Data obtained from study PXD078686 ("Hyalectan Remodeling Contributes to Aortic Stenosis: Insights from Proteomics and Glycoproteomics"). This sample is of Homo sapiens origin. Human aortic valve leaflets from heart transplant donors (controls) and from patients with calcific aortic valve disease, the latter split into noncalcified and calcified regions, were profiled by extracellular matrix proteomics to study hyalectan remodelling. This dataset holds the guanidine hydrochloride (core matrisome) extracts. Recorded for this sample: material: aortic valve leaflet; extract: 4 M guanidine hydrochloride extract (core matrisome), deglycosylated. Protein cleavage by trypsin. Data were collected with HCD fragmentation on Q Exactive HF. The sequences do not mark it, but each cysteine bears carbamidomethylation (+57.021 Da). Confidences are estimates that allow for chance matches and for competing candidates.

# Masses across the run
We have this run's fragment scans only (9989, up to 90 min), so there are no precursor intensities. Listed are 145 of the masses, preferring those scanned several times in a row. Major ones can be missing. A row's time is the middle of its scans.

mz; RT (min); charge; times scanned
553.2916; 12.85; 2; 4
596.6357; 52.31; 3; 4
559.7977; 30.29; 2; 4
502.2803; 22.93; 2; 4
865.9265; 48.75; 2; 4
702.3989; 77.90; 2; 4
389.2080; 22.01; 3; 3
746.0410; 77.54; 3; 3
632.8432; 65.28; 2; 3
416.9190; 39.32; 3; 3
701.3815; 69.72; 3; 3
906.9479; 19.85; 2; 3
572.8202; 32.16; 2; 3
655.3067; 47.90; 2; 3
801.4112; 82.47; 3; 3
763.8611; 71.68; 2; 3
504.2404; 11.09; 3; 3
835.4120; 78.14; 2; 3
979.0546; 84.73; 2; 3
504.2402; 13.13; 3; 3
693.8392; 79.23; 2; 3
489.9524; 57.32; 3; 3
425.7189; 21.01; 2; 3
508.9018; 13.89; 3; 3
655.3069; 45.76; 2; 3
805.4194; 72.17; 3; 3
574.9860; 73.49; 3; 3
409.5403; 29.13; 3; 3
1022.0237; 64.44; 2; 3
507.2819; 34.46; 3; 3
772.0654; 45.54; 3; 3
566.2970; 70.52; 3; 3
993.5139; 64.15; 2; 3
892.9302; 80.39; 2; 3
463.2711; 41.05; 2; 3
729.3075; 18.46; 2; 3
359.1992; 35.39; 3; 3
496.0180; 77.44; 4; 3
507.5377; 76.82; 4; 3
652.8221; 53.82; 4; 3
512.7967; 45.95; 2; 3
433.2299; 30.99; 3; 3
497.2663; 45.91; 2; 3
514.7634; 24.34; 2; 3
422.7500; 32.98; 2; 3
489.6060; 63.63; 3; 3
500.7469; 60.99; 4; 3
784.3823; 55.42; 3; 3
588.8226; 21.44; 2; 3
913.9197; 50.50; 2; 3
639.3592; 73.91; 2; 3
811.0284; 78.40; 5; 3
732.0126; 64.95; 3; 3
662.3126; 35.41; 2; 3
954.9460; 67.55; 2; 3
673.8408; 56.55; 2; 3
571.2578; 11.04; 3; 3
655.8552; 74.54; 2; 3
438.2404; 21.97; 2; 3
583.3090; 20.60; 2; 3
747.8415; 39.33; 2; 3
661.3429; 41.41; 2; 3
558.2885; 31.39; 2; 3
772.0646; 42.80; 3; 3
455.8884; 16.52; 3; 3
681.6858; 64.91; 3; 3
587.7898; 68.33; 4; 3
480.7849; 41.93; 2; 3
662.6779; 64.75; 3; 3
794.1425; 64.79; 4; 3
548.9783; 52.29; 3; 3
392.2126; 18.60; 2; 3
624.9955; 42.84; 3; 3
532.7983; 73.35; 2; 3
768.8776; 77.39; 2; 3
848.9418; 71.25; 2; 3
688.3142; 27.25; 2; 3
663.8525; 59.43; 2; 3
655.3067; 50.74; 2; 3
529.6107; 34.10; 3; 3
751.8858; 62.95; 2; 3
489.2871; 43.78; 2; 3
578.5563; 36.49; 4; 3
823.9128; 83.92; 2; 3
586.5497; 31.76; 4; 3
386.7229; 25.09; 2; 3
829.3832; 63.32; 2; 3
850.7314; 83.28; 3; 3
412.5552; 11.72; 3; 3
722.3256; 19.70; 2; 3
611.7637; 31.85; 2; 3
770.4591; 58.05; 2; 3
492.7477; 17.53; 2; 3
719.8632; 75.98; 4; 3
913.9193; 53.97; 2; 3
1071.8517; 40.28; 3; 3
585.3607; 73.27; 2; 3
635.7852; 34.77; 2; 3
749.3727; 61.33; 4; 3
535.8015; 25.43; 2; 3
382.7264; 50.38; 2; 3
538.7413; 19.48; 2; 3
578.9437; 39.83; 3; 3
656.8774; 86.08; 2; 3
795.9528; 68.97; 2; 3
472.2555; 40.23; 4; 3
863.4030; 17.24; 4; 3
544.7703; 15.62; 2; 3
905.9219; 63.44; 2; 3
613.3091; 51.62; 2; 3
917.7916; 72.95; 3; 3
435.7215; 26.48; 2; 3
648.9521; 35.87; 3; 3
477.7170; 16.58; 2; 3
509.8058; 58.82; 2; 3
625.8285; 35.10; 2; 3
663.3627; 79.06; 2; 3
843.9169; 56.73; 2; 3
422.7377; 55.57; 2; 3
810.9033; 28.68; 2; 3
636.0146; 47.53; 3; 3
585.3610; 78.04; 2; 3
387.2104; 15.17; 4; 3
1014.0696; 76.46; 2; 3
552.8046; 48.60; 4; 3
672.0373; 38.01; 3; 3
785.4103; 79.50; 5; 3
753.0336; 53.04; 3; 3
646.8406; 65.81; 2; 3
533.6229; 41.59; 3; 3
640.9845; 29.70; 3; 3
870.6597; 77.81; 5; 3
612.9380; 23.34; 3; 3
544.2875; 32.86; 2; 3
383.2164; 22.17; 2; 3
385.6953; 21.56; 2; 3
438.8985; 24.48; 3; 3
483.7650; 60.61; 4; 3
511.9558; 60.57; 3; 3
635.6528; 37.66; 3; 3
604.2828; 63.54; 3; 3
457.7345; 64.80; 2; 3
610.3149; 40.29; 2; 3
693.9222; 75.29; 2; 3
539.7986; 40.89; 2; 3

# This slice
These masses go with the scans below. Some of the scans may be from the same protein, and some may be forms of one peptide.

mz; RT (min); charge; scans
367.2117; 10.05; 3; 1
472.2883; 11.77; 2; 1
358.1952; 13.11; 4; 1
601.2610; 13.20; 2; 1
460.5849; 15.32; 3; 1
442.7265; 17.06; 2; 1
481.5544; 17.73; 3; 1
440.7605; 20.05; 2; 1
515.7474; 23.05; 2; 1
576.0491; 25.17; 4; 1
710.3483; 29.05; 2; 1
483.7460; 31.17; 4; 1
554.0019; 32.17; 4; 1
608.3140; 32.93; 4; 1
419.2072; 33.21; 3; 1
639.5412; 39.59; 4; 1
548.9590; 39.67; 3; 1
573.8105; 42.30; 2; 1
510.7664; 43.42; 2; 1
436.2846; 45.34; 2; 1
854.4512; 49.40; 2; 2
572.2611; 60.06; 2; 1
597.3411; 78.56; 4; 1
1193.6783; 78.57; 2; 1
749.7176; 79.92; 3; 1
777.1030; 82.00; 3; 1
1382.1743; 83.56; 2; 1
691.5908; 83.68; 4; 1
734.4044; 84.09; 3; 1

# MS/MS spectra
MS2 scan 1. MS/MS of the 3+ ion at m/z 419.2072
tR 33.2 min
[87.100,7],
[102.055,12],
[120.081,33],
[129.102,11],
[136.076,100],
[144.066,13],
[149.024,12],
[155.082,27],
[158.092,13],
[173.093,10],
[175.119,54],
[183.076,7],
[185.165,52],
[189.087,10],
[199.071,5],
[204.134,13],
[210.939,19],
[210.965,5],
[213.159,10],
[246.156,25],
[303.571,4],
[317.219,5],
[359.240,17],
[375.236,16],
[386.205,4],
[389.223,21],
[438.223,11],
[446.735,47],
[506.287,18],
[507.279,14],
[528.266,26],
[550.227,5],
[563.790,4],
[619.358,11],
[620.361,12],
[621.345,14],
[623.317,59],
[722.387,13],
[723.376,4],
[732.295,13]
What each peak is: 102.055 = a1; 120.081 = imm. F; 136.076 = imm. Y; 158.092 = y1-NH3; 173.093 = a2; 175.119 = y1; 183.076 = b2-H2O; 246.156 = y2; 359.240 = y3; 389.223 = y6^2; 438.223 = y7-NH3^2; 446.735 = y7^2; 528.266 = y8^2; 550.227 = YDRD internal; 563.790 = y9^2; 732.295 = b6-H2O
Best hit: EAYDRDFLAR
Posterior probability: 99%
Protein: Alpha-1,3-mannosyl-glycoprotein 2-beta-N-acetylglucosaminyltransferase (MGAT1, P26572)

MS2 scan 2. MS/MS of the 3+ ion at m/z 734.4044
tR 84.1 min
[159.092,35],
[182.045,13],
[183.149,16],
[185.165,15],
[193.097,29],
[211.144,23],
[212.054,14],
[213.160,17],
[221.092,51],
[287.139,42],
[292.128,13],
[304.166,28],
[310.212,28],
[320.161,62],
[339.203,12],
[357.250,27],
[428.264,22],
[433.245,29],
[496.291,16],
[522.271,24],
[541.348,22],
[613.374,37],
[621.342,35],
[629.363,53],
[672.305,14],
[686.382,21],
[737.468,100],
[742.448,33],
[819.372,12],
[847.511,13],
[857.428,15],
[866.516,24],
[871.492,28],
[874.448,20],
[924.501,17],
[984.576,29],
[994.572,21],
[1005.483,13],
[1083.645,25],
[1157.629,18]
What each peak is: 357.250 = y3; 629.363 = y6; 742.448 = y7; 871.492 = y8; 874.448 = b8; 984.576 = y9; 1005.483 = b9; 1083.645 = y10
Best hit: VTFNGLNQMIVIELGTNPLK
Posterior probability: 90%
Protein: Decorin (DCN, P07585)

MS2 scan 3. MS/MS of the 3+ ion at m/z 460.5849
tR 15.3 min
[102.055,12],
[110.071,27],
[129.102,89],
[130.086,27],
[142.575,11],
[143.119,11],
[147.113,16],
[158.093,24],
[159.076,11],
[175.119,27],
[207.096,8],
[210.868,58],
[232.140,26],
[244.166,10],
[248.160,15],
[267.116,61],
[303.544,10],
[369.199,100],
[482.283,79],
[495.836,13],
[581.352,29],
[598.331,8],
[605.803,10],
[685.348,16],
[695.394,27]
What each peak is: 102.055 = imm. E; 110.071 = imm. H; 158.093 = a2; 175.119 = y1; 232.140 = y2; 369.199 = y3; 482.283 = y4; 581.352 = y5; 685.348 = b6; 695.394 = y6
Best hit: NAKEEINVLHGR
Posterior probability: 99%
Protein: Fibroleukin (FGL2, Q14314)

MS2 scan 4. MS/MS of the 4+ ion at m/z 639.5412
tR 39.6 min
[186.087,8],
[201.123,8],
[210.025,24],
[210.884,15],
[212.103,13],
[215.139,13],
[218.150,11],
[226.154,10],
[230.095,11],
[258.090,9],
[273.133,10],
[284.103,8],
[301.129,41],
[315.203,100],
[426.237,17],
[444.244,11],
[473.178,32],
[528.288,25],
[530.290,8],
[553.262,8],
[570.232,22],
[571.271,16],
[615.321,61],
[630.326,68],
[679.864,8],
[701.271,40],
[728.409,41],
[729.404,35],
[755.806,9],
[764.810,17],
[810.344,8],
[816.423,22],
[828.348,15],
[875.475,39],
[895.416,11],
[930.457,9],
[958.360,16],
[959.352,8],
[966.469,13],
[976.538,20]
What each peak is: 201.123 = y2-NH3; 212.103 = PN internal; 218.150 = y2; 226.154 = PK internal; 230.095 = PC-CO internal; 258.090 = PC internal; 273.133 = a2; 301.129 = b2; 315.203 = y3; 426.237 = y4-H2O; 444.244 = y4; 473.178 = b4; 570.232 = b5; 571.271 = PKEDT internal; 630.326 = y5; 701.271 = b6; 755.806 = b13-H2O^2; 764.810 = b13^2; 816.423 = y7; 930.457 = y8; 958.360 = b8
Best hit: YHGDPMPCPKEDTPNSVWEPAK
Posterior probability: 99%
Protein: Complement C1s subcomponent (C1S, P09871)

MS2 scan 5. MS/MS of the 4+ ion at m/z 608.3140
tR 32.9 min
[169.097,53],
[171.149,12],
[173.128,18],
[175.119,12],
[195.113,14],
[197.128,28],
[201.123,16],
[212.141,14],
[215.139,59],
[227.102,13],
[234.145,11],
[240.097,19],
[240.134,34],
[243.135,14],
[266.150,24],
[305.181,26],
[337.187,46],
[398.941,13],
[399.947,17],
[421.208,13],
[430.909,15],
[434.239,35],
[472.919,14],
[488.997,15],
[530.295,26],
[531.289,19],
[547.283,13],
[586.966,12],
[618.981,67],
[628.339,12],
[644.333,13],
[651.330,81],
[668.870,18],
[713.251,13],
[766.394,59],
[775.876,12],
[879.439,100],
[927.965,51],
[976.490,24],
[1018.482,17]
What each peak is: 169.097 = AP internal; 195.113 = PP internal; 212.141 = a3; 227.102 = PE internal; 234.145 = y2; 240.134 = b3; 266.150 = PAP internal; 305.181 = y3; 337.187 = APAP internal; 421.208 = PPPE internal; 434.239 = PAPAP internal; 531.289 = PAPAPP internal; 618.981 = y16^3; 644.333 = y11-H2O^2; 651.330 = y17^3; 766.394 = y13^2; 879.439 = y15^2; 927.965 = y16^2; 976.490 = y17^2
Best hit: AAPAPAPPPEPERPKEVEFDASK
Posterior probability: 90%
Protein: Myosin light chain 3 (MYL3, P08590)

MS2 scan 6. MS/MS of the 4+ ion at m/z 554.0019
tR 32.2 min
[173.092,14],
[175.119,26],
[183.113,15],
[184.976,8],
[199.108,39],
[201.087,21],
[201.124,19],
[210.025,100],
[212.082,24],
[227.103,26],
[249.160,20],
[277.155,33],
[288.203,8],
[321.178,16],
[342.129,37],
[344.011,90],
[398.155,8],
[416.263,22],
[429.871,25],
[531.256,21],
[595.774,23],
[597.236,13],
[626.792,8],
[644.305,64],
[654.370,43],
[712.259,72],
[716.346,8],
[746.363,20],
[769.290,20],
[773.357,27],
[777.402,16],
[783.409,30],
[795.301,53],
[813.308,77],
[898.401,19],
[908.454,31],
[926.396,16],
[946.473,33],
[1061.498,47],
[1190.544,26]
What each peak is: 175.119 = y1; 288.203 = y2; 342.129 = PED internal; 416.263 = y3; 429.871 = y10^3; 531.256 = y8^2; 595.774 = y9^2; 644.305 = y10^2; 654.370 = y5; 783.409 = y6; 946.473 = y7; 1061.498 = y8; 1190.544 = y9
Best hit: YRCN(deam)DTIPEDYETHQLR with an M+2 precursor
Posterior probability: 70%
Could also be: YRCNDTIPEDYETHQLR with an M+3 precursor (15%)
Either deamidation, or the instrument picked a heavier isotope.
Protein: Cartilage oligomeric matrix protein (COMP, P49747)

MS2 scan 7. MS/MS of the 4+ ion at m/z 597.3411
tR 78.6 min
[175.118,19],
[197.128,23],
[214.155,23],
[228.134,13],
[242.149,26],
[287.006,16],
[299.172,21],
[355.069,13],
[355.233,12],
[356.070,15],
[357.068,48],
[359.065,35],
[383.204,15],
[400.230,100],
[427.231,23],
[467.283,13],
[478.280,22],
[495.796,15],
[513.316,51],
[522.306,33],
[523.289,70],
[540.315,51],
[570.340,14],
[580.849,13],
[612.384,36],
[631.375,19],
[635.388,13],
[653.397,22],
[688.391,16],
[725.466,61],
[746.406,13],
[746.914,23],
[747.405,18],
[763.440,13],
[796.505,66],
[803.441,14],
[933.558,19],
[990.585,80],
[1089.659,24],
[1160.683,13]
What each peak is: 175.118 = y1; 214.155 = a2; 228.134 = IN internal; 242.149 = b2; 299.172 = INA internal; 355.233 = b3; 383.204 = y4-NH3; 400.230 = y4; 427.231 = NALQ internal; 467.283 = y9^2; 495.796 = y10^2; 513.316 = y5; 522.306 = b5-H2O; 523.289 = b5-NH3; 540.315 = b5; 580.849 = y12^2; 612.384 = y6; 631.375 = y13^2; 635.388 = b6-H2O; 653.397 = b6; 688.391 = y14^2; 725.466 = y7; 763.440 = b7-H2O; 796.505 = y8; 933.558 = y9; 990.585 = y10; 1089.659 = y11; 1160.683 = y12
Best hit: QLINALQIN(deam)NTAVGHALVLPAGR with an M+2 precursor
Posterior probability: 70%
Could also be: QLINALQINNTAVGHALVLPAGR with an M+3 precursor (10%); QLINALQINN(deam)TAVGHALVLPAGR with an M+2 precursor (10%)
Either deamidation, or the instrument picked a heavier isotope.
Protein: Collagen alpha-3(VI) chain (COL6A3, P12111)

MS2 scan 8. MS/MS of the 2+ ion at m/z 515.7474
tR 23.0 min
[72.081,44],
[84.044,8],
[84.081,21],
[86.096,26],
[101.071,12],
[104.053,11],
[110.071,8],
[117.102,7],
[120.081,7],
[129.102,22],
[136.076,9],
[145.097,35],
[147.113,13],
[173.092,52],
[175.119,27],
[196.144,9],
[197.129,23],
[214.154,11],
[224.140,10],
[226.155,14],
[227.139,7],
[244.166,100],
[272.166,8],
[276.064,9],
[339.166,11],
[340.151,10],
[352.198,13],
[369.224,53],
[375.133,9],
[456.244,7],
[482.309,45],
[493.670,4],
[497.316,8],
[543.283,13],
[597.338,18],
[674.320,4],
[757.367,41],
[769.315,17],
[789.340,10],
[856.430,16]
What each peak is: 84.044 = imm. Q-NH3; 84.081 = imm. K-NH3; 86.096 = imm. L/I; 101.071 = a1; 104.053 = imm. M; 129.102 = y1-H2O; 147.113 = y1; 214.154 = a2; 224.140 = b2-H2O; 226.155 = y2-H2O; 227.139 = y2-NH3; 244.166 = y2; 339.166 = b3-H2O; 340.151 = b3-NH3; 456.244 = y4; 543.283 = y5; 674.320 = y6; 769.315 = b7-H2O; 789.340 = y7
Best hit: QLDMSPDPK
Posterior probability: 99%
Protein: Collagen alpha-3(VI) chain (COL6A3, P12111)
Probably mixed in: TAVCDIPPR [z=2] - 173.092 = b2; 175.119 = y1; 369.224 = y3; 482.309 = y4; 597.338 = y5; 757.367 = y6; 856.430 = y7

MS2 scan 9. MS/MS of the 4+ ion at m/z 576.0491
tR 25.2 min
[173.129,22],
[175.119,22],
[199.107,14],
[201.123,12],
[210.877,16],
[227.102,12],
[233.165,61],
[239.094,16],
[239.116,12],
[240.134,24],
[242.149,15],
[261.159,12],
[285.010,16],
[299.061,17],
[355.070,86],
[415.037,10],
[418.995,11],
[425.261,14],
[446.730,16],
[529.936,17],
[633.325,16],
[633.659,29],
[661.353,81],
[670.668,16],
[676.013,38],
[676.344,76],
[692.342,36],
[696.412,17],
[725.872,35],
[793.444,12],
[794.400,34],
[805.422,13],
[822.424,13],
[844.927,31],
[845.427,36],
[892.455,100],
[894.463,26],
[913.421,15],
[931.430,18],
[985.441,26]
What each peak is: 175.119 = y1; 240.134 = b3-H2O; 261.159 = y4-NH3^2; 425.261 = y3; 529.936 = y13^3; 661.353 = y11^2; 696.412 = y6; 725.872 = y12^2; 794.400 = y13^2; 844.927 = y14^2; 845.427 = y14^2+i; 894.463 = y15^2
Best hit: GSIQQVTHEPERQDSAIHLR
Posterior probability: 90%
Protein: Meteorin-like protein (METRNL, Q641Q3)

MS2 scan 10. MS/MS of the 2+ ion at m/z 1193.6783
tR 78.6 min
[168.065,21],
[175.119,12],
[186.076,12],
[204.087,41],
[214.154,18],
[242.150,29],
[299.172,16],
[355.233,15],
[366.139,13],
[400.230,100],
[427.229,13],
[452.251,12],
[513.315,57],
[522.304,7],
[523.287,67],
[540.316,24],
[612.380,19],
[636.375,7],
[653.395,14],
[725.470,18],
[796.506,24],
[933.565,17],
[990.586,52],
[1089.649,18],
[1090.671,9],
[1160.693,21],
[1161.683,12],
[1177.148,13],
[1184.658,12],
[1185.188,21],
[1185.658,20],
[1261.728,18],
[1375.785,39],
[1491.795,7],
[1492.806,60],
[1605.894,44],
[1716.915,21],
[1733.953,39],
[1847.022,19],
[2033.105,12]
What each peak is: 175.119 = y1; 214.154 = a2; 242.150 = b2; 299.172 = INA internal; 355.233 = b3; 400.230 = y4; 427.229 = NALQ internal; 452.251 = b4-NH3; 513.315 = y5; 522.304 = b5-H2O; 523.287 = b5-NH3; 540.316 = b5; 612.380 = y6; 636.375 = b6-NH3; 653.395 = b6; 725.470 = y7; 796.506 = y8; 933.565 = y9; 990.586 = y10; 1089.649 = y11; 1160.693 = y12; 1261.728 = y13; 1375.785 = y14
Best hit: QLINALQIN(deam)NTAVGHALVLPAGR with an M+2 precursor
Posterior probability: 75%
Could also be: QLINALQINNTAVGHALVLPAGR with an M+3 precursor (5%)
Either deamidation, or the instrument picked a heavier isotope.
Protein: Collagen alpha-3(VI) chain (COL6A3, P12111)

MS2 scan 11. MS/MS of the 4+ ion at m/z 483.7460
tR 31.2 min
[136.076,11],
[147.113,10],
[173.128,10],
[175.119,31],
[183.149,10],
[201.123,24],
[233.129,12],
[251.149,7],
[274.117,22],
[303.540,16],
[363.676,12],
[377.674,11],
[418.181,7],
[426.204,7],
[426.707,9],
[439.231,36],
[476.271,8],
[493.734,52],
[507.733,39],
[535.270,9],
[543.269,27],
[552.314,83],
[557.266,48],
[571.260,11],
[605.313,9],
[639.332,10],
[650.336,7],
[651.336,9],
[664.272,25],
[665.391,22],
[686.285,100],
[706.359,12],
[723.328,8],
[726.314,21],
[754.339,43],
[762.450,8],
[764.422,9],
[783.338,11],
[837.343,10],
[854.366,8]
What each peak is: 136.076 = imm. Y; 147.113 = y1; 377.674 = b6^2; 426.204 = b7^2; 439.231 = y11^3; 476.271 = y4; 507.733 = b8^2; 557.266 = b9^2; 605.313 = y5; 706.359 = y6; 754.339 = b6
Best hit: NMRSQHPYVLTEDTLK
Posterior probability: 99%
Protein: Collagen alpha-3(VI) chain (COL6A3, P12111)
Probably mixed in: RQNGDDPLLTYR [z=3] - 175.119 = y1; 552.314 = y4; 571.260 = b5; 686.285 = b6; 762.450 = y6; 783.338 = b7

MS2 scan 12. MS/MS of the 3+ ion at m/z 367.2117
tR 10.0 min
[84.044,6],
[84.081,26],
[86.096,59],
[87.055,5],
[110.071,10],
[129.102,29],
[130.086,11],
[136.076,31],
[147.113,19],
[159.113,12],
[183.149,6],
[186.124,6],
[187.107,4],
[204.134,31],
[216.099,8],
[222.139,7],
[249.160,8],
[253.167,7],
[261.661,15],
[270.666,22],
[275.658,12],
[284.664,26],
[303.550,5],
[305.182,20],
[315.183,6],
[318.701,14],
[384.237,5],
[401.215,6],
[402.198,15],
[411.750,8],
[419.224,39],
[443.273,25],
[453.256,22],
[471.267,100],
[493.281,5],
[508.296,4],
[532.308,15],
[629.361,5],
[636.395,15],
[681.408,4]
What each peak is: 84.081 = imm. K-NH3; 86.096 = imm. L/I; 87.055 = imm. N; 129.102 = y1-H2O; 130.086 = y1-NH3; 147.113 = y1; 186.124 = y2-H2O; 187.107 = y2-NH3; 204.134 = y2; 216.099 = NT internal; 253.167 = b2-NH3; 275.658 = b6-H2O^2; 284.664 = b6^2; 305.182 = y3; 315.183 = y6^2; 384.237 = b4; 401.215 = y4-H2O; 402.198 = y4-NH3; 419.224 = y4; 443.273 = a5; 453.256 = b5-H2O; 471.267 = b5; 532.308 = y5; 629.361 = y6; 681.408 = b7
Best hit: LRGGSPLNTGK
Posterior probability: 99%
Protein: Collagen alpha-3(VI) chain (COL6A3, P12111)

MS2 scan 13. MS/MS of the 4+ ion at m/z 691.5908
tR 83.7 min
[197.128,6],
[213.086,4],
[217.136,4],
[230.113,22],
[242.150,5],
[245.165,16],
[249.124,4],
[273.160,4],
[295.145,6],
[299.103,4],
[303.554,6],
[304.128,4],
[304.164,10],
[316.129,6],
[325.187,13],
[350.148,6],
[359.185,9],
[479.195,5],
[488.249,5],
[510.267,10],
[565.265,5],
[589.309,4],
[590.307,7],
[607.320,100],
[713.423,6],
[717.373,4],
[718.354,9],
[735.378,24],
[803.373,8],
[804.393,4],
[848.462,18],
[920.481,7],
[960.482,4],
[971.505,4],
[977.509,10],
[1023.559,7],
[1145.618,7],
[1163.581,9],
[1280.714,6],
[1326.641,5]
What each peak is: 197.128 = PV internal; 242.150 = IQ internal; 249.124 = TF internal; 304.128 = b3-H2O; 304.164 = y5^2; 316.129 = WE internal; 325.187 = PVQ internal; 350.148 = YW internal; 359.185 = y6-H2O^2; 479.195 = YWE internal; 488.249 = PVQY internal; 510.267 = y4; 565.265 = b6; 589.309 = y5-H2O; 607.320 = y5; 717.373 = y6-H2O; 718.354 = y6-NH3; 735.378 = y6; 803.373 = PVQYWE internal; 848.462 = y7; 960.482 = y8-NH3; 977.509 = y8; 1163.581 = y9; 1326.641 = y10
Best hit: ASYSGVSLFSNPVQYWEIQPSTFR
Posterior probability: 90%
Protein: Decorin (DCN, P07585)

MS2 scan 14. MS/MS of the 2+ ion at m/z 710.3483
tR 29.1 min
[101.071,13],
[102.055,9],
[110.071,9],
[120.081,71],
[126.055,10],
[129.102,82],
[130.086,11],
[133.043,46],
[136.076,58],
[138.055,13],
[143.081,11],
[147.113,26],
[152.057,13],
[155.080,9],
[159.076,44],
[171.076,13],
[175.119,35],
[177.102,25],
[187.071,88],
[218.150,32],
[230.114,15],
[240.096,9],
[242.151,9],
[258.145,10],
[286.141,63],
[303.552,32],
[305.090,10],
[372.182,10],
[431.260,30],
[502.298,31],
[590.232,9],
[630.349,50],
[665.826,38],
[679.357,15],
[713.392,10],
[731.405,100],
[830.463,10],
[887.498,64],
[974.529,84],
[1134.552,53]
What each peak is: 129.102 = y1-H2O; 130.086 = y1-NH3; 133.043 = imm. C(cam); 143.081 = AA internal; 147.113 = y1; 159.076 = a2; 187.071 = b2; 218.150 = y2; 230.114 = TGA internal; 258.145 = a3; 286.141 = b3; 305.090 = CSG internal; 431.260 = y4; 502.298 = y5; 590.232 = b6; 630.349 = y7; 713.392 = y8-H2O; 731.405 = y8; 830.463 = y9; 887.498 = y10; 974.529 = y11; 1134.552 = y12
Best hit: DAVCSGVTGAANVAK
Posterior probability: 99%
Protein: Perilipin-4 (PLIN4, Q96Q06)

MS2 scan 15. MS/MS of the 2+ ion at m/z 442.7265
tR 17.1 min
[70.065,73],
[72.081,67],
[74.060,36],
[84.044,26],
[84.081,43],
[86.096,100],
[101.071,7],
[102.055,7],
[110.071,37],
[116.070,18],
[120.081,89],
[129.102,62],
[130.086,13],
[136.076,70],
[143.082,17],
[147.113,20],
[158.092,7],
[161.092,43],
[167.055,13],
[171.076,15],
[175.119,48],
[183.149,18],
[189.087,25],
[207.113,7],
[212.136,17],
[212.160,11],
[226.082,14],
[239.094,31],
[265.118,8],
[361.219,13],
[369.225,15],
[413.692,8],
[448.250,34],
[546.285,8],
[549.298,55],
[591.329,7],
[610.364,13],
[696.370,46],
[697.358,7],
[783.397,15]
What each peak is: 72.081 = imm. V; 74.060 = a1; 120.081 = imm. F; 158.092 = y1-NH3; 161.092 = a2; 171.076 = b2-H2O; 175.119 = y1; 189.087 = b2; 361.219 = y3; 448.250 = y4; 549.298 = y5; 696.370 = y6; 783.397 = y7
Best hit: TSFTSVSR
Posterior probability: 99%
Protein: Keratin, type II cytoskeletal 5 (KRT5, P13647) (or a close relative), a common contaminant

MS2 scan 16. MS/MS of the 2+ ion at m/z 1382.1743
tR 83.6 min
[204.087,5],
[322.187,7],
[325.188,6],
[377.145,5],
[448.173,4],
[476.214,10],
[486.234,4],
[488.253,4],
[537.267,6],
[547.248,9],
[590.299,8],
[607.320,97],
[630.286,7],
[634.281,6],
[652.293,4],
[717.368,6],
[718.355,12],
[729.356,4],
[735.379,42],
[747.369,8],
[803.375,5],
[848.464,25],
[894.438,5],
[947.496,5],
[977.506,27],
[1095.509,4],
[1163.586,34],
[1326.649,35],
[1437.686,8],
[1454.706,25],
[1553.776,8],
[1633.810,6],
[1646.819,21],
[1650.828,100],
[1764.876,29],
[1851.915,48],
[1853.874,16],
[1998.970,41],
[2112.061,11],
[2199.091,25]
Same neutral mass as scan 13, in a different charge state and at about the same time. Recurring here: that scan's y5, y6, y7, y8, y9 and y10.
What each peak is: 322.187 = y2; 325.188 = PVQ internal; 488.253 = PVQY internal; 547.248 = b6-H2O; 590.299 = y5-NH3; 607.320 = y5; 634.281 = b7-H2O; 652.293 = b7; 717.368 = y6-H2O; 718.355 = y6-NH3; 735.379 = y6; 747.369 = b8-H2O; 803.375 = PVQYWE internal; 848.464 = y7; 894.438 = b9-H2O; 977.506 = y8; 1095.509 = b11-H2O; 1163.586 = y9; 1326.649 = y10; 1454.706 = y11; 1553.776 = y12; 1633.810 = y13-NH3; 1650.828 = y13; 1764.876 = y14; 1851.915 = y15; 1998.970 = y16; 2112.061 = y17; 2199.091 = y18
Best hit: ASYSGVSLFSNPVQYWEIQPSTFR
Posterior probability: 99%
Protein: Decorin (DCN, P07585)

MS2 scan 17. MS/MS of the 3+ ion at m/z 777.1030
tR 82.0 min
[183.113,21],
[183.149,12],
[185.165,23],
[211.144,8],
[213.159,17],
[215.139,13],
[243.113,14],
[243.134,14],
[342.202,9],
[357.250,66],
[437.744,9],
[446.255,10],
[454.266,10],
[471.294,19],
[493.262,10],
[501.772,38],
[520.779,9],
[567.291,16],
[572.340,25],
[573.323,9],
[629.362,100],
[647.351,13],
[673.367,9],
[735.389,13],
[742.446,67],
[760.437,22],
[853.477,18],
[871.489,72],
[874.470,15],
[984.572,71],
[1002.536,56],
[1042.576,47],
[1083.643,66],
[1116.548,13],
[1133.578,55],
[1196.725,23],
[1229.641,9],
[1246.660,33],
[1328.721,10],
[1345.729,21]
Compared with scan 2, this peptide measures about 128.10 Da heavier. Shared peaks include scan 2's y3, y6, y7, y8, y9 and y10. Shifted by that mass: scan 2's b8 to 1002.536 (b9 here), b9 to 1133.578 (b10 here).
What each peak is: 185.165 = IV-CO internal; 211.144 = b2-NH3; 213.159 = IV internal; 215.139 = IE-CO internal; 243.134 = IE internal; 342.202 = VIE internal; 357.250 = y3; 437.744 = b8^2; 454.266 = y4-NH3; 471.294 = y4; 493.262 = b9-NH3^2; 501.772 = b9^2; 567.291 = b10^2; 572.340 = y5; 629.362 = y6; 647.351 = b6; 673.367 = b12^2; 742.446 = y7; 760.437 = b7; 853.477 = y8-H2O; 871.489 = y8; 874.470 = b8; 984.572 = y9; 1002.536 = b9; 1083.643 = y10; 1116.548 = b10-NH3; 1133.578 = b10; 1196.725 = y11; 1229.641 = b11-NH3; 1246.660 = b11; 1345.729 = b12
Best hit: KVTFNGLNQMIVIELGTNPLK
Posterior probability: 99%
Protein: Decorin (DCN, P07585)

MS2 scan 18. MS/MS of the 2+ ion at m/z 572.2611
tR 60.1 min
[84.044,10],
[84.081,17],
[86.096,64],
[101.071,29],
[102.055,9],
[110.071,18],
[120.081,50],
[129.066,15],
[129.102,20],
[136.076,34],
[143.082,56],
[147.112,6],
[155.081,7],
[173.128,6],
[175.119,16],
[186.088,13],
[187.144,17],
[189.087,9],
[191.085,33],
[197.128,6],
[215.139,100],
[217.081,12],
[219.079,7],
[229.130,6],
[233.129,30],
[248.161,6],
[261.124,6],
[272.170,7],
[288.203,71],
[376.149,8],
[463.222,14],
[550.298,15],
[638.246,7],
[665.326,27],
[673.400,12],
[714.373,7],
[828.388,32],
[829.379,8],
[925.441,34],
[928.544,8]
What each peak is: 86.096 = imm. L/I; 120.081 = imm. F; 136.076 = imm. Y; 175.119 = y1; 191.085 = a2; 219.079 = b2; 233.129 = PY-CO internal; 261.124 = PY internal; 288.203 = y2; 376.149 = PYD internal; 463.222 = y7^2; 550.298 = y4; 638.246 = PYDFD internal; 665.326 = y5; 828.388 = y6; 925.441 = y7
Best hit: SMPYDFDIR
Posterior probability: 99%
Protein: Extracellular sulfatase Sulf-1 (SULF1, Q8IWU6)

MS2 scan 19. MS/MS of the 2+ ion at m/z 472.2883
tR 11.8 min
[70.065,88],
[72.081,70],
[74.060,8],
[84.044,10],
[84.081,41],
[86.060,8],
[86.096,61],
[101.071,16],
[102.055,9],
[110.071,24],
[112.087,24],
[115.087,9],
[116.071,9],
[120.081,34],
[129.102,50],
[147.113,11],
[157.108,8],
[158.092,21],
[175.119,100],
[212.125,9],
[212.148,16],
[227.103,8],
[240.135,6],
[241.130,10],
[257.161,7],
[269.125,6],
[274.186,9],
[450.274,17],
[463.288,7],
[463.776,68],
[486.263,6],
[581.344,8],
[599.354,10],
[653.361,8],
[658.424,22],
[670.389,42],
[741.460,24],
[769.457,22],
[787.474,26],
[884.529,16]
What each peak is: 72.081 = imm. V; 74.060 = imm. T; 84.044 = imm. E-H2O; 86.096 = imm. L/I; 102.055 = imm. E; 112.087 = imm. R-NH3; 157.108 = y1-H2O; 158.092 = y1-NH3; 175.119 = y1; 257.161 = y2-NH3; 269.125 = b2-NH3; 274.186 = y2; 463.288 = prec-H2O^2; 463.776 = prec-NH3^2; 581.344 = b5-H2O; 599.354 = b5; 653.361 = b6-NH3; 658.424 = y6; 670.389 = b6; 741.460 = a7; 769.457 = b7; 787.474 = y7
Best hit: REVITAVR
Posterior probability: 99%
Protein: Collagen alpha-3(VI) chain (COL6A3, P12111)

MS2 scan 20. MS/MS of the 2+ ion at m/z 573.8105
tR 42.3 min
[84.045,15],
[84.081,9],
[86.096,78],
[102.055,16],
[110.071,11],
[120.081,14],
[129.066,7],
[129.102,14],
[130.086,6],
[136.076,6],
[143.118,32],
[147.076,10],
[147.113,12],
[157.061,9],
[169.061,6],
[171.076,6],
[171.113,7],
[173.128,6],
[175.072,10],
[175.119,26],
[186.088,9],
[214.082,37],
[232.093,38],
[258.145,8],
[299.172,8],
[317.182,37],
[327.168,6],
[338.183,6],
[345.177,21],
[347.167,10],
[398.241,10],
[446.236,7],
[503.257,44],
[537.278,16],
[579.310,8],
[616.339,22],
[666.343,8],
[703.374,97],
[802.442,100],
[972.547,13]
What each peak is: 86.096 = imm. L/I; 143.118 = GI-CO internal; 147.076 = a2; 157.061 = b2-H2O; 171.113 = GI internal; 175.072 = b2; 175.119 = y1; 214.082 = b3-H2O; 232.093 = b3; 258.145 = SGI internal; 317.182 = a4; 327.168 = b4-H2O; 345.177 = b4; 347.167 = y3; 446.236 = y4; 503.257 = y5; 616.339 = y6; 703.374 = y7; 802.442 = y8; 972.547 = y10
Best hit: SSGIVSLGVGDR
Posterior probability: 99%
Protein: Collagen alpha-3(VI) chain (COL6A3, P12111)

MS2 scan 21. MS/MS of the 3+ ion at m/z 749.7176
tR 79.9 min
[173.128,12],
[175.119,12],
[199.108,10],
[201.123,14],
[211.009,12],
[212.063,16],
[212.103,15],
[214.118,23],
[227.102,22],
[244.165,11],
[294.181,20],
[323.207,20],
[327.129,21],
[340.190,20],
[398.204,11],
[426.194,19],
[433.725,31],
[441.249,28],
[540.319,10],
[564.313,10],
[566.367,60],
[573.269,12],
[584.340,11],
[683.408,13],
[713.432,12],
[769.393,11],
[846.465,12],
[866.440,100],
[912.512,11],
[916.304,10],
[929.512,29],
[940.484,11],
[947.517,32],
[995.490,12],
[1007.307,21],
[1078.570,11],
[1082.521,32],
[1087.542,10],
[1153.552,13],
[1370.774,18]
What each peak is: 199.108 = EP-CO internal; 212.103 = PN internal; 214.118 = b2; 227.102 = EP internal; 294.181 = y2; 327.129 = PND internal; 433.725 = y7^2; 441.249 = y3; 540.319 = y4; 573.269 = PNDVF internal; 584.340 = b5; 683.408 = b6; 769.393 = y6; 846.465 = b7; 866.440 = y7; 929.512 = b8-H2O; 947.517 = b8; 995.490 = y8; 1082.521 = y9; 1153.552 = y10
Best hit: VNIKEVYTFASEPNDVFFK
Posterior probability: 99%
Protein: Collagen alpha-3(VI) chain (COL6A3, P12111)

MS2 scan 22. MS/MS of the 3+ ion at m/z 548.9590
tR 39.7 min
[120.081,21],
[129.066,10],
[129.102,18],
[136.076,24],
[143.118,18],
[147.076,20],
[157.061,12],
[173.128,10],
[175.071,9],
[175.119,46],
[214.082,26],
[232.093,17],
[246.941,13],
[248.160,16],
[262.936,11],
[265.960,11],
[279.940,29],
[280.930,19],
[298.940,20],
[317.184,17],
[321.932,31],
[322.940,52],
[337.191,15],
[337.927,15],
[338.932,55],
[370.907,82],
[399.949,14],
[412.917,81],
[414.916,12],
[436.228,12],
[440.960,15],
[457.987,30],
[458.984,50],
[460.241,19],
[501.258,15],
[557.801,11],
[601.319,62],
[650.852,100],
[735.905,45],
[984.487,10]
Against scan 20, this peptide measures about 498.25 Da heavier. Shared peaks include that scan's b2, b3 and y1.
What each peak is: 147.076 = a2; 157.061 = b2-H2O; 175.071 = b2; 175.119 = y1; 214.082 = b3-H2O; 232.093 = b3; 337.191 = y5^2; 501.258 = y9^2; 557.801 = y10^2; 601.319 = y11^2; 650.852 = y12^2; 735.905 = y14^2; 984.487 = y9-NH3
Best hit: SSGIVSLGVGDRNIDR
Posterior probability: 99%
Protein: Collagen alpha-3(VI) chain (COL6A3, P12111)

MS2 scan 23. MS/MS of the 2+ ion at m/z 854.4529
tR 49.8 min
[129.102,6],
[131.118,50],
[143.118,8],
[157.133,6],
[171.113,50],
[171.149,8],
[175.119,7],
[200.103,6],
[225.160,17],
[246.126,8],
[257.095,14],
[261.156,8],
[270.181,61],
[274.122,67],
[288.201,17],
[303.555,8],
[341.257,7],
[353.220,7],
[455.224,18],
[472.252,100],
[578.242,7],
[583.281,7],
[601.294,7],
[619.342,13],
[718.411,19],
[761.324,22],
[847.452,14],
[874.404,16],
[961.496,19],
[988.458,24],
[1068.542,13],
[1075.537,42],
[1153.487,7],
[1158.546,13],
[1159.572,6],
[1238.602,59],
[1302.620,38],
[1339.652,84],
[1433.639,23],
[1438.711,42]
What each peak is: 143.118 = a2; 171.113 = b2; 175.119 = y1; 270.181 = b3; 288.201 = y2; 619.342 = y5; 718.411 = y6; 847.452 = y7; 961.496 = y8; 1075.537 = y9; 1238.602 = y10; 1339.652 = y11; 1438.711 = y12
Best hit: VAVVTYNNEVTTEIR
Posterior probability: 99%
Protein: Collagen alpha-3(VI) chain (COL6A3, P12111)
Probably mixed in: LCMGSGLNLCEPNNK [z=2] - 261.156 = y2; 274.122 = b2; 472.252 = y4; 601.294 = y5; 761.324 = y6; 874.404 = y7; 988.458 = y8

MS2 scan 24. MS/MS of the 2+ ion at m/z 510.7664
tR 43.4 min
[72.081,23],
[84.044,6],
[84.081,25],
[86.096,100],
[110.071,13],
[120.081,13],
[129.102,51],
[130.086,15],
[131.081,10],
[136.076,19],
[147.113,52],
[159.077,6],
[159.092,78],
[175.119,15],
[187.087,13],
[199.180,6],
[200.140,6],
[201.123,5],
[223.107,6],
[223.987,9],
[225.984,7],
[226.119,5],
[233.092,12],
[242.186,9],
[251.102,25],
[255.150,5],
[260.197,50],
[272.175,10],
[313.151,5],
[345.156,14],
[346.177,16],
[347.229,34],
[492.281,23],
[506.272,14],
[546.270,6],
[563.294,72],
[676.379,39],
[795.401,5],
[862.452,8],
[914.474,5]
What each peak is: 86.096 = imm. L/I; 131.081 = a2; 136.076 = imm. Y; 159.077 = b2; 159.092 = imm. W; 175.119 = y1; 226.119 = GPA internal; 345.156 = b3; 506.272 = y4; 546.270 = y5-NH3; 563.294 = y5; 676.379 = y6; 862.452 = y7
Best hit: SAWLGPAYR
Posterior probability: 99%
Protein: Angiopoietin-like protein 8 (ANGPTL8, Q6UXH0)

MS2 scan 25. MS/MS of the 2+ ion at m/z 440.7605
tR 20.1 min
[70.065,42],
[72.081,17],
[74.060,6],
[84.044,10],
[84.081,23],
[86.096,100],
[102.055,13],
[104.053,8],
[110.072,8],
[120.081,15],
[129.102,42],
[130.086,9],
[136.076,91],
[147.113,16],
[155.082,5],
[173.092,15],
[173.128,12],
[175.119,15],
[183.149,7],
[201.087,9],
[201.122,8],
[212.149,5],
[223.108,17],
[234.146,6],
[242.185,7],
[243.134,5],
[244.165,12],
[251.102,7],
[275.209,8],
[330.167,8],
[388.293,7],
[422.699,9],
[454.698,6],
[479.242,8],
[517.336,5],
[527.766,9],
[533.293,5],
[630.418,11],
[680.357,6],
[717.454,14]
What each peak is: 84.044 = imm. E-H2O; 84.081 = imm. K-NH3; 86.096 = imm. L/I; 102.055 = imm. E; 129.102 = y1-H2O; 130.086 = y1-NH3; 136.076 = imm. Y; 147.113 = y1; 173.128 = SL-CO internal; 201.122 = SL internal; 223.108 = a2; 242.185 = LK internal; 243.134 = LE internal; 251.102 = b2; 275.209 = y2; 330.167 = SLE internal; 388.293 = y3; 517.336 = y4; 630.418 = y5; 717.454 = y6
Best hit: YSLELKK
Posterior probability: 99%
Protein: C4b-binding protein beta chain (C4BPB, P20851)

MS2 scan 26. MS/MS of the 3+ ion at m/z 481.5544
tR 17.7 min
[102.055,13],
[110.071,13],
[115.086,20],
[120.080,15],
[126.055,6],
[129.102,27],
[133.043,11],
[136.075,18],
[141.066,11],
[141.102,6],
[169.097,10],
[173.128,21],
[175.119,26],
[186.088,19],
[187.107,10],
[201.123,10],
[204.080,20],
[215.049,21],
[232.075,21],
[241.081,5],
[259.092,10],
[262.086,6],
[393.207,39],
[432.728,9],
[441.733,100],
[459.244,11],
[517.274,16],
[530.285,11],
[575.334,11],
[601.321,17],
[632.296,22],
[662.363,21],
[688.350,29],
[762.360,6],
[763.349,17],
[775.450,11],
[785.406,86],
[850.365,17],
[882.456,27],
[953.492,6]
What each peak is: 102.055 = imm. E; 110.071 = imm. H; 120.080 = imm. F; 133.043 = imm. C(cam); 141.102 = AP-CO internal; 169.097 = AP internal; 175.119 = y1; 204.080 = a2; 232.075 = b2; 241.081 = EE-H2O internal; 259.092 = EE internal; 393.207 = y7^2; 432.728 = y8-H2O^2; 441.733 = y8^2; 459.244 = y3; 530.285 = y4; 601.321 = y5; 688.350 = y6; 785.406 = y7; 882.456 = y8; 953.492 = y9
Best hit: ACEEAPPSAAHFR
Posterior probability: 99%
Protein: Cartilage intermediate layer protein 1 (CILP, O75339)

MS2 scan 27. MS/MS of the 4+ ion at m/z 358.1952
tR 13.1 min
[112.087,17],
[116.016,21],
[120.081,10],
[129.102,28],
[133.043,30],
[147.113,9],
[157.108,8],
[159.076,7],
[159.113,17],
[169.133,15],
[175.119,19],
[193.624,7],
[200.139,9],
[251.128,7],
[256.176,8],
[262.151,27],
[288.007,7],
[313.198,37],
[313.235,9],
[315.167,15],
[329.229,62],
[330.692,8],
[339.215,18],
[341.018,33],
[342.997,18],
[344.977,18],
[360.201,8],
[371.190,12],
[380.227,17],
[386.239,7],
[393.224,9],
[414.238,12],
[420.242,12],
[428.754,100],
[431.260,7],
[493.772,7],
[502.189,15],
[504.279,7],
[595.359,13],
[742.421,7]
What each peak is: 112.087 = imm. R-NH3; 133.043 = imm. C(cam); 157.108 = y1-H2O; 175.119 = y1; 200.139 = b2; 262.151 = y2; 315.167 = b3; 330.692 = y5^2; 380.227 = y6^2; 386.239 = a4; 414.238 = b4; 420.242 = y7-NH3^2; 428.754 = y7^2; 504.279 = y4; 595.359 = PVRLE internal; 742.421 = y6-NH3
Best hit: AKDVCPVRLESR
Posterior probability: 99%
Protein: Fibroleukin (FGL2, Q14314)

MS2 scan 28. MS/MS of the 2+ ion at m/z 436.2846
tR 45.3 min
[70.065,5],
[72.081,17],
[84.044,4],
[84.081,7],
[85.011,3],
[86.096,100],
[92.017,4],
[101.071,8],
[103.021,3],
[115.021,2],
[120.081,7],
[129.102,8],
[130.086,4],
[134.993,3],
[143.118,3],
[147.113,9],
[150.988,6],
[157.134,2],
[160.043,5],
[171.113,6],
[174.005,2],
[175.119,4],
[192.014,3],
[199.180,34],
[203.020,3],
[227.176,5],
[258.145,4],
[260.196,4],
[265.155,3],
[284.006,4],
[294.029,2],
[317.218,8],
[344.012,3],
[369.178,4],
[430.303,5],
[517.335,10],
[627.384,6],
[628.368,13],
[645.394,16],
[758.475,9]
What each peak is: 84.044 = imm. Q-NH3; 84.081 = imm. K-NH3; 86.096 = imm. L/I; 101.071 = imm. Q; 129.102 = y1-H2O; 130.086 = y1-NH3; 143.118 = LG-CO internal; 147.113 = y1; 171.113 = LG internal; 199.180 = a2; 227.176 = b2; 258.145 = SLG internal; 260.196 = y2; 317.218 = y3; 430.303 = y4; 517.335 = y5; 627.384 = y6-H2O; 628.368 = y6-NH3; 645.394 = y6; 758.475 = y7
Best hit: LLQSLGLK
Posterior probability: 99%
Protein: Major vault protein (MVP, Q14764)

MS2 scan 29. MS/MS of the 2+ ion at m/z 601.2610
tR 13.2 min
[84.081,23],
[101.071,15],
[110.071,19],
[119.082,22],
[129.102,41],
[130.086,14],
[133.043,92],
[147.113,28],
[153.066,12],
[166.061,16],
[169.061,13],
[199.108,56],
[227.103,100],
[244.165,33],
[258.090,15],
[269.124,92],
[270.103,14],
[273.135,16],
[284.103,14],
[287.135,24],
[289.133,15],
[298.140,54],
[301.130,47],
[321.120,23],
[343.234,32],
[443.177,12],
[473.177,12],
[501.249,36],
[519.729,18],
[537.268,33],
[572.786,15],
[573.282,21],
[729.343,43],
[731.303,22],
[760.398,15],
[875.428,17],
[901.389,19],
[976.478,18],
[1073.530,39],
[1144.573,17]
What each peak is: 84.081 = imm. K-NH3; 110.071 = imm. H; 129.102 = y1-H2O; 130.086 = y1-NH3; 133.043 = imm. C(cam); 147.113 = y1; 244.165 = y2; 273.135 = a2; 301.130 = b2; 473.177 = b4; 501.249 = y4; 519.729 = y9^2; 729.343 = y6; 901.389 = y8
Best hit: YHGDPMPCPK
Posterior probability: 99%
Protein: Complement C1s subcomponent (C1S, P09871)

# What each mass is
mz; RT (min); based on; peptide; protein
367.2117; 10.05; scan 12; LRGGSPLNTGK; COL6A3
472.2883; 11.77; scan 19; REVITAVR; COL6A3
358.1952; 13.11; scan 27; AKDVCPVRLESR; FGL2
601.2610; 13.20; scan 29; YHGDPMPCPK; C1S
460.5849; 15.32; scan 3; NAKEEINVLHGR; FGL2
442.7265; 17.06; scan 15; TSFTSVSR; KRT5 (or a close relative), a contaminant
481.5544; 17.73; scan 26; ACEEAPPSAAHFR; CILP
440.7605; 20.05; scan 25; YSLELKK; C4BPB
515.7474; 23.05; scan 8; QLDMSPDPK; COL6A3
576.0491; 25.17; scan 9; GSIQQVTHEPERQDSAIHLR; METRNL
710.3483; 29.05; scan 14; DAVCSGVTGAANVAK; PLIN4
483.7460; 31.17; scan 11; NMRSQHPYVLTEDTLK; COL6A3
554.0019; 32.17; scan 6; YRCN(deam)DTIPEDYETHQLR with an M+2 precursor (uncertain); COMP
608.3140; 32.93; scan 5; AAPAPAPPPEPERPKEVEFDASK; MYL3
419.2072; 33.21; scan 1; EAYDRDFLAR; MGAT1
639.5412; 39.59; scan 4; YHGDPMPCPKEDTPNSVWEPAK; C1S
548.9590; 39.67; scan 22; SSGIVSLGVGDRNIDR; COL6A3
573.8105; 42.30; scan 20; SSGIVSLGVGDR; COL6A3
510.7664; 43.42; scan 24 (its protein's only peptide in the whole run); SAWLGPAYR; ANGPTL8 (rests on one peptide)
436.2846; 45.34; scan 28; LLQSLGLK; MVP
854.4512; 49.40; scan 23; VAVVTYNNEVTTEIR; COL6A3
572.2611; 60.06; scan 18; SMPYDFDIR; SULF1
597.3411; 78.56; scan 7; QLINALQIN(deam)NTAVGHALVLPAGR with an M+2 precursor (uncertain); COL6A3
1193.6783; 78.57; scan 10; QLINALQIN(deam)NTAVGHALVLPAGR with an M+2 precursor (uncertain); COL6A3
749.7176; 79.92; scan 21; VNIKEVYTFASEPNDVFFK; COL6A3
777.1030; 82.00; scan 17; KVTFNGLNQMIVIELGTNPLK; DCN
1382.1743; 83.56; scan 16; ASYSGVSLFSNPVQYWEIQPSTFR; DCN
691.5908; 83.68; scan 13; ASYSGVSLFSNPVQYWEIQPSTFR; DCN
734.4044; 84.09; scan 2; VTFNGLNQMIVIELGTNPLK; DCN

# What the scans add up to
- Scans 2, 13, 16 and 17: 3 peptides of Decorin (DCN, P07585). These scans cover residues 167-187 and 322-345 of its 359 residues.
- Scans 3 and 27: 2 peptides of Fibroleukin (FGL2, Q14314). These scans cover residues 35-46 and 146-157 of its 439 residues.
- Scans 4 and 29: 2 peptides of Complement C1s subcomponent (C1S, P09871). These scans cover residues 287-308 of its 688 residues.
- Scans 7, 8, 10, 11, 12, 19, 20, 21, 22 and 23: 9 peptides of Collagen alpha-3(VI) chain (COL6A3, P12111). These scans cover residues 506-513, 1508-1518, 1565-1580, 1916-1931, 2445-2459, 2550-2572, 2648-2656 and 2778-2796 of its 3177 residues.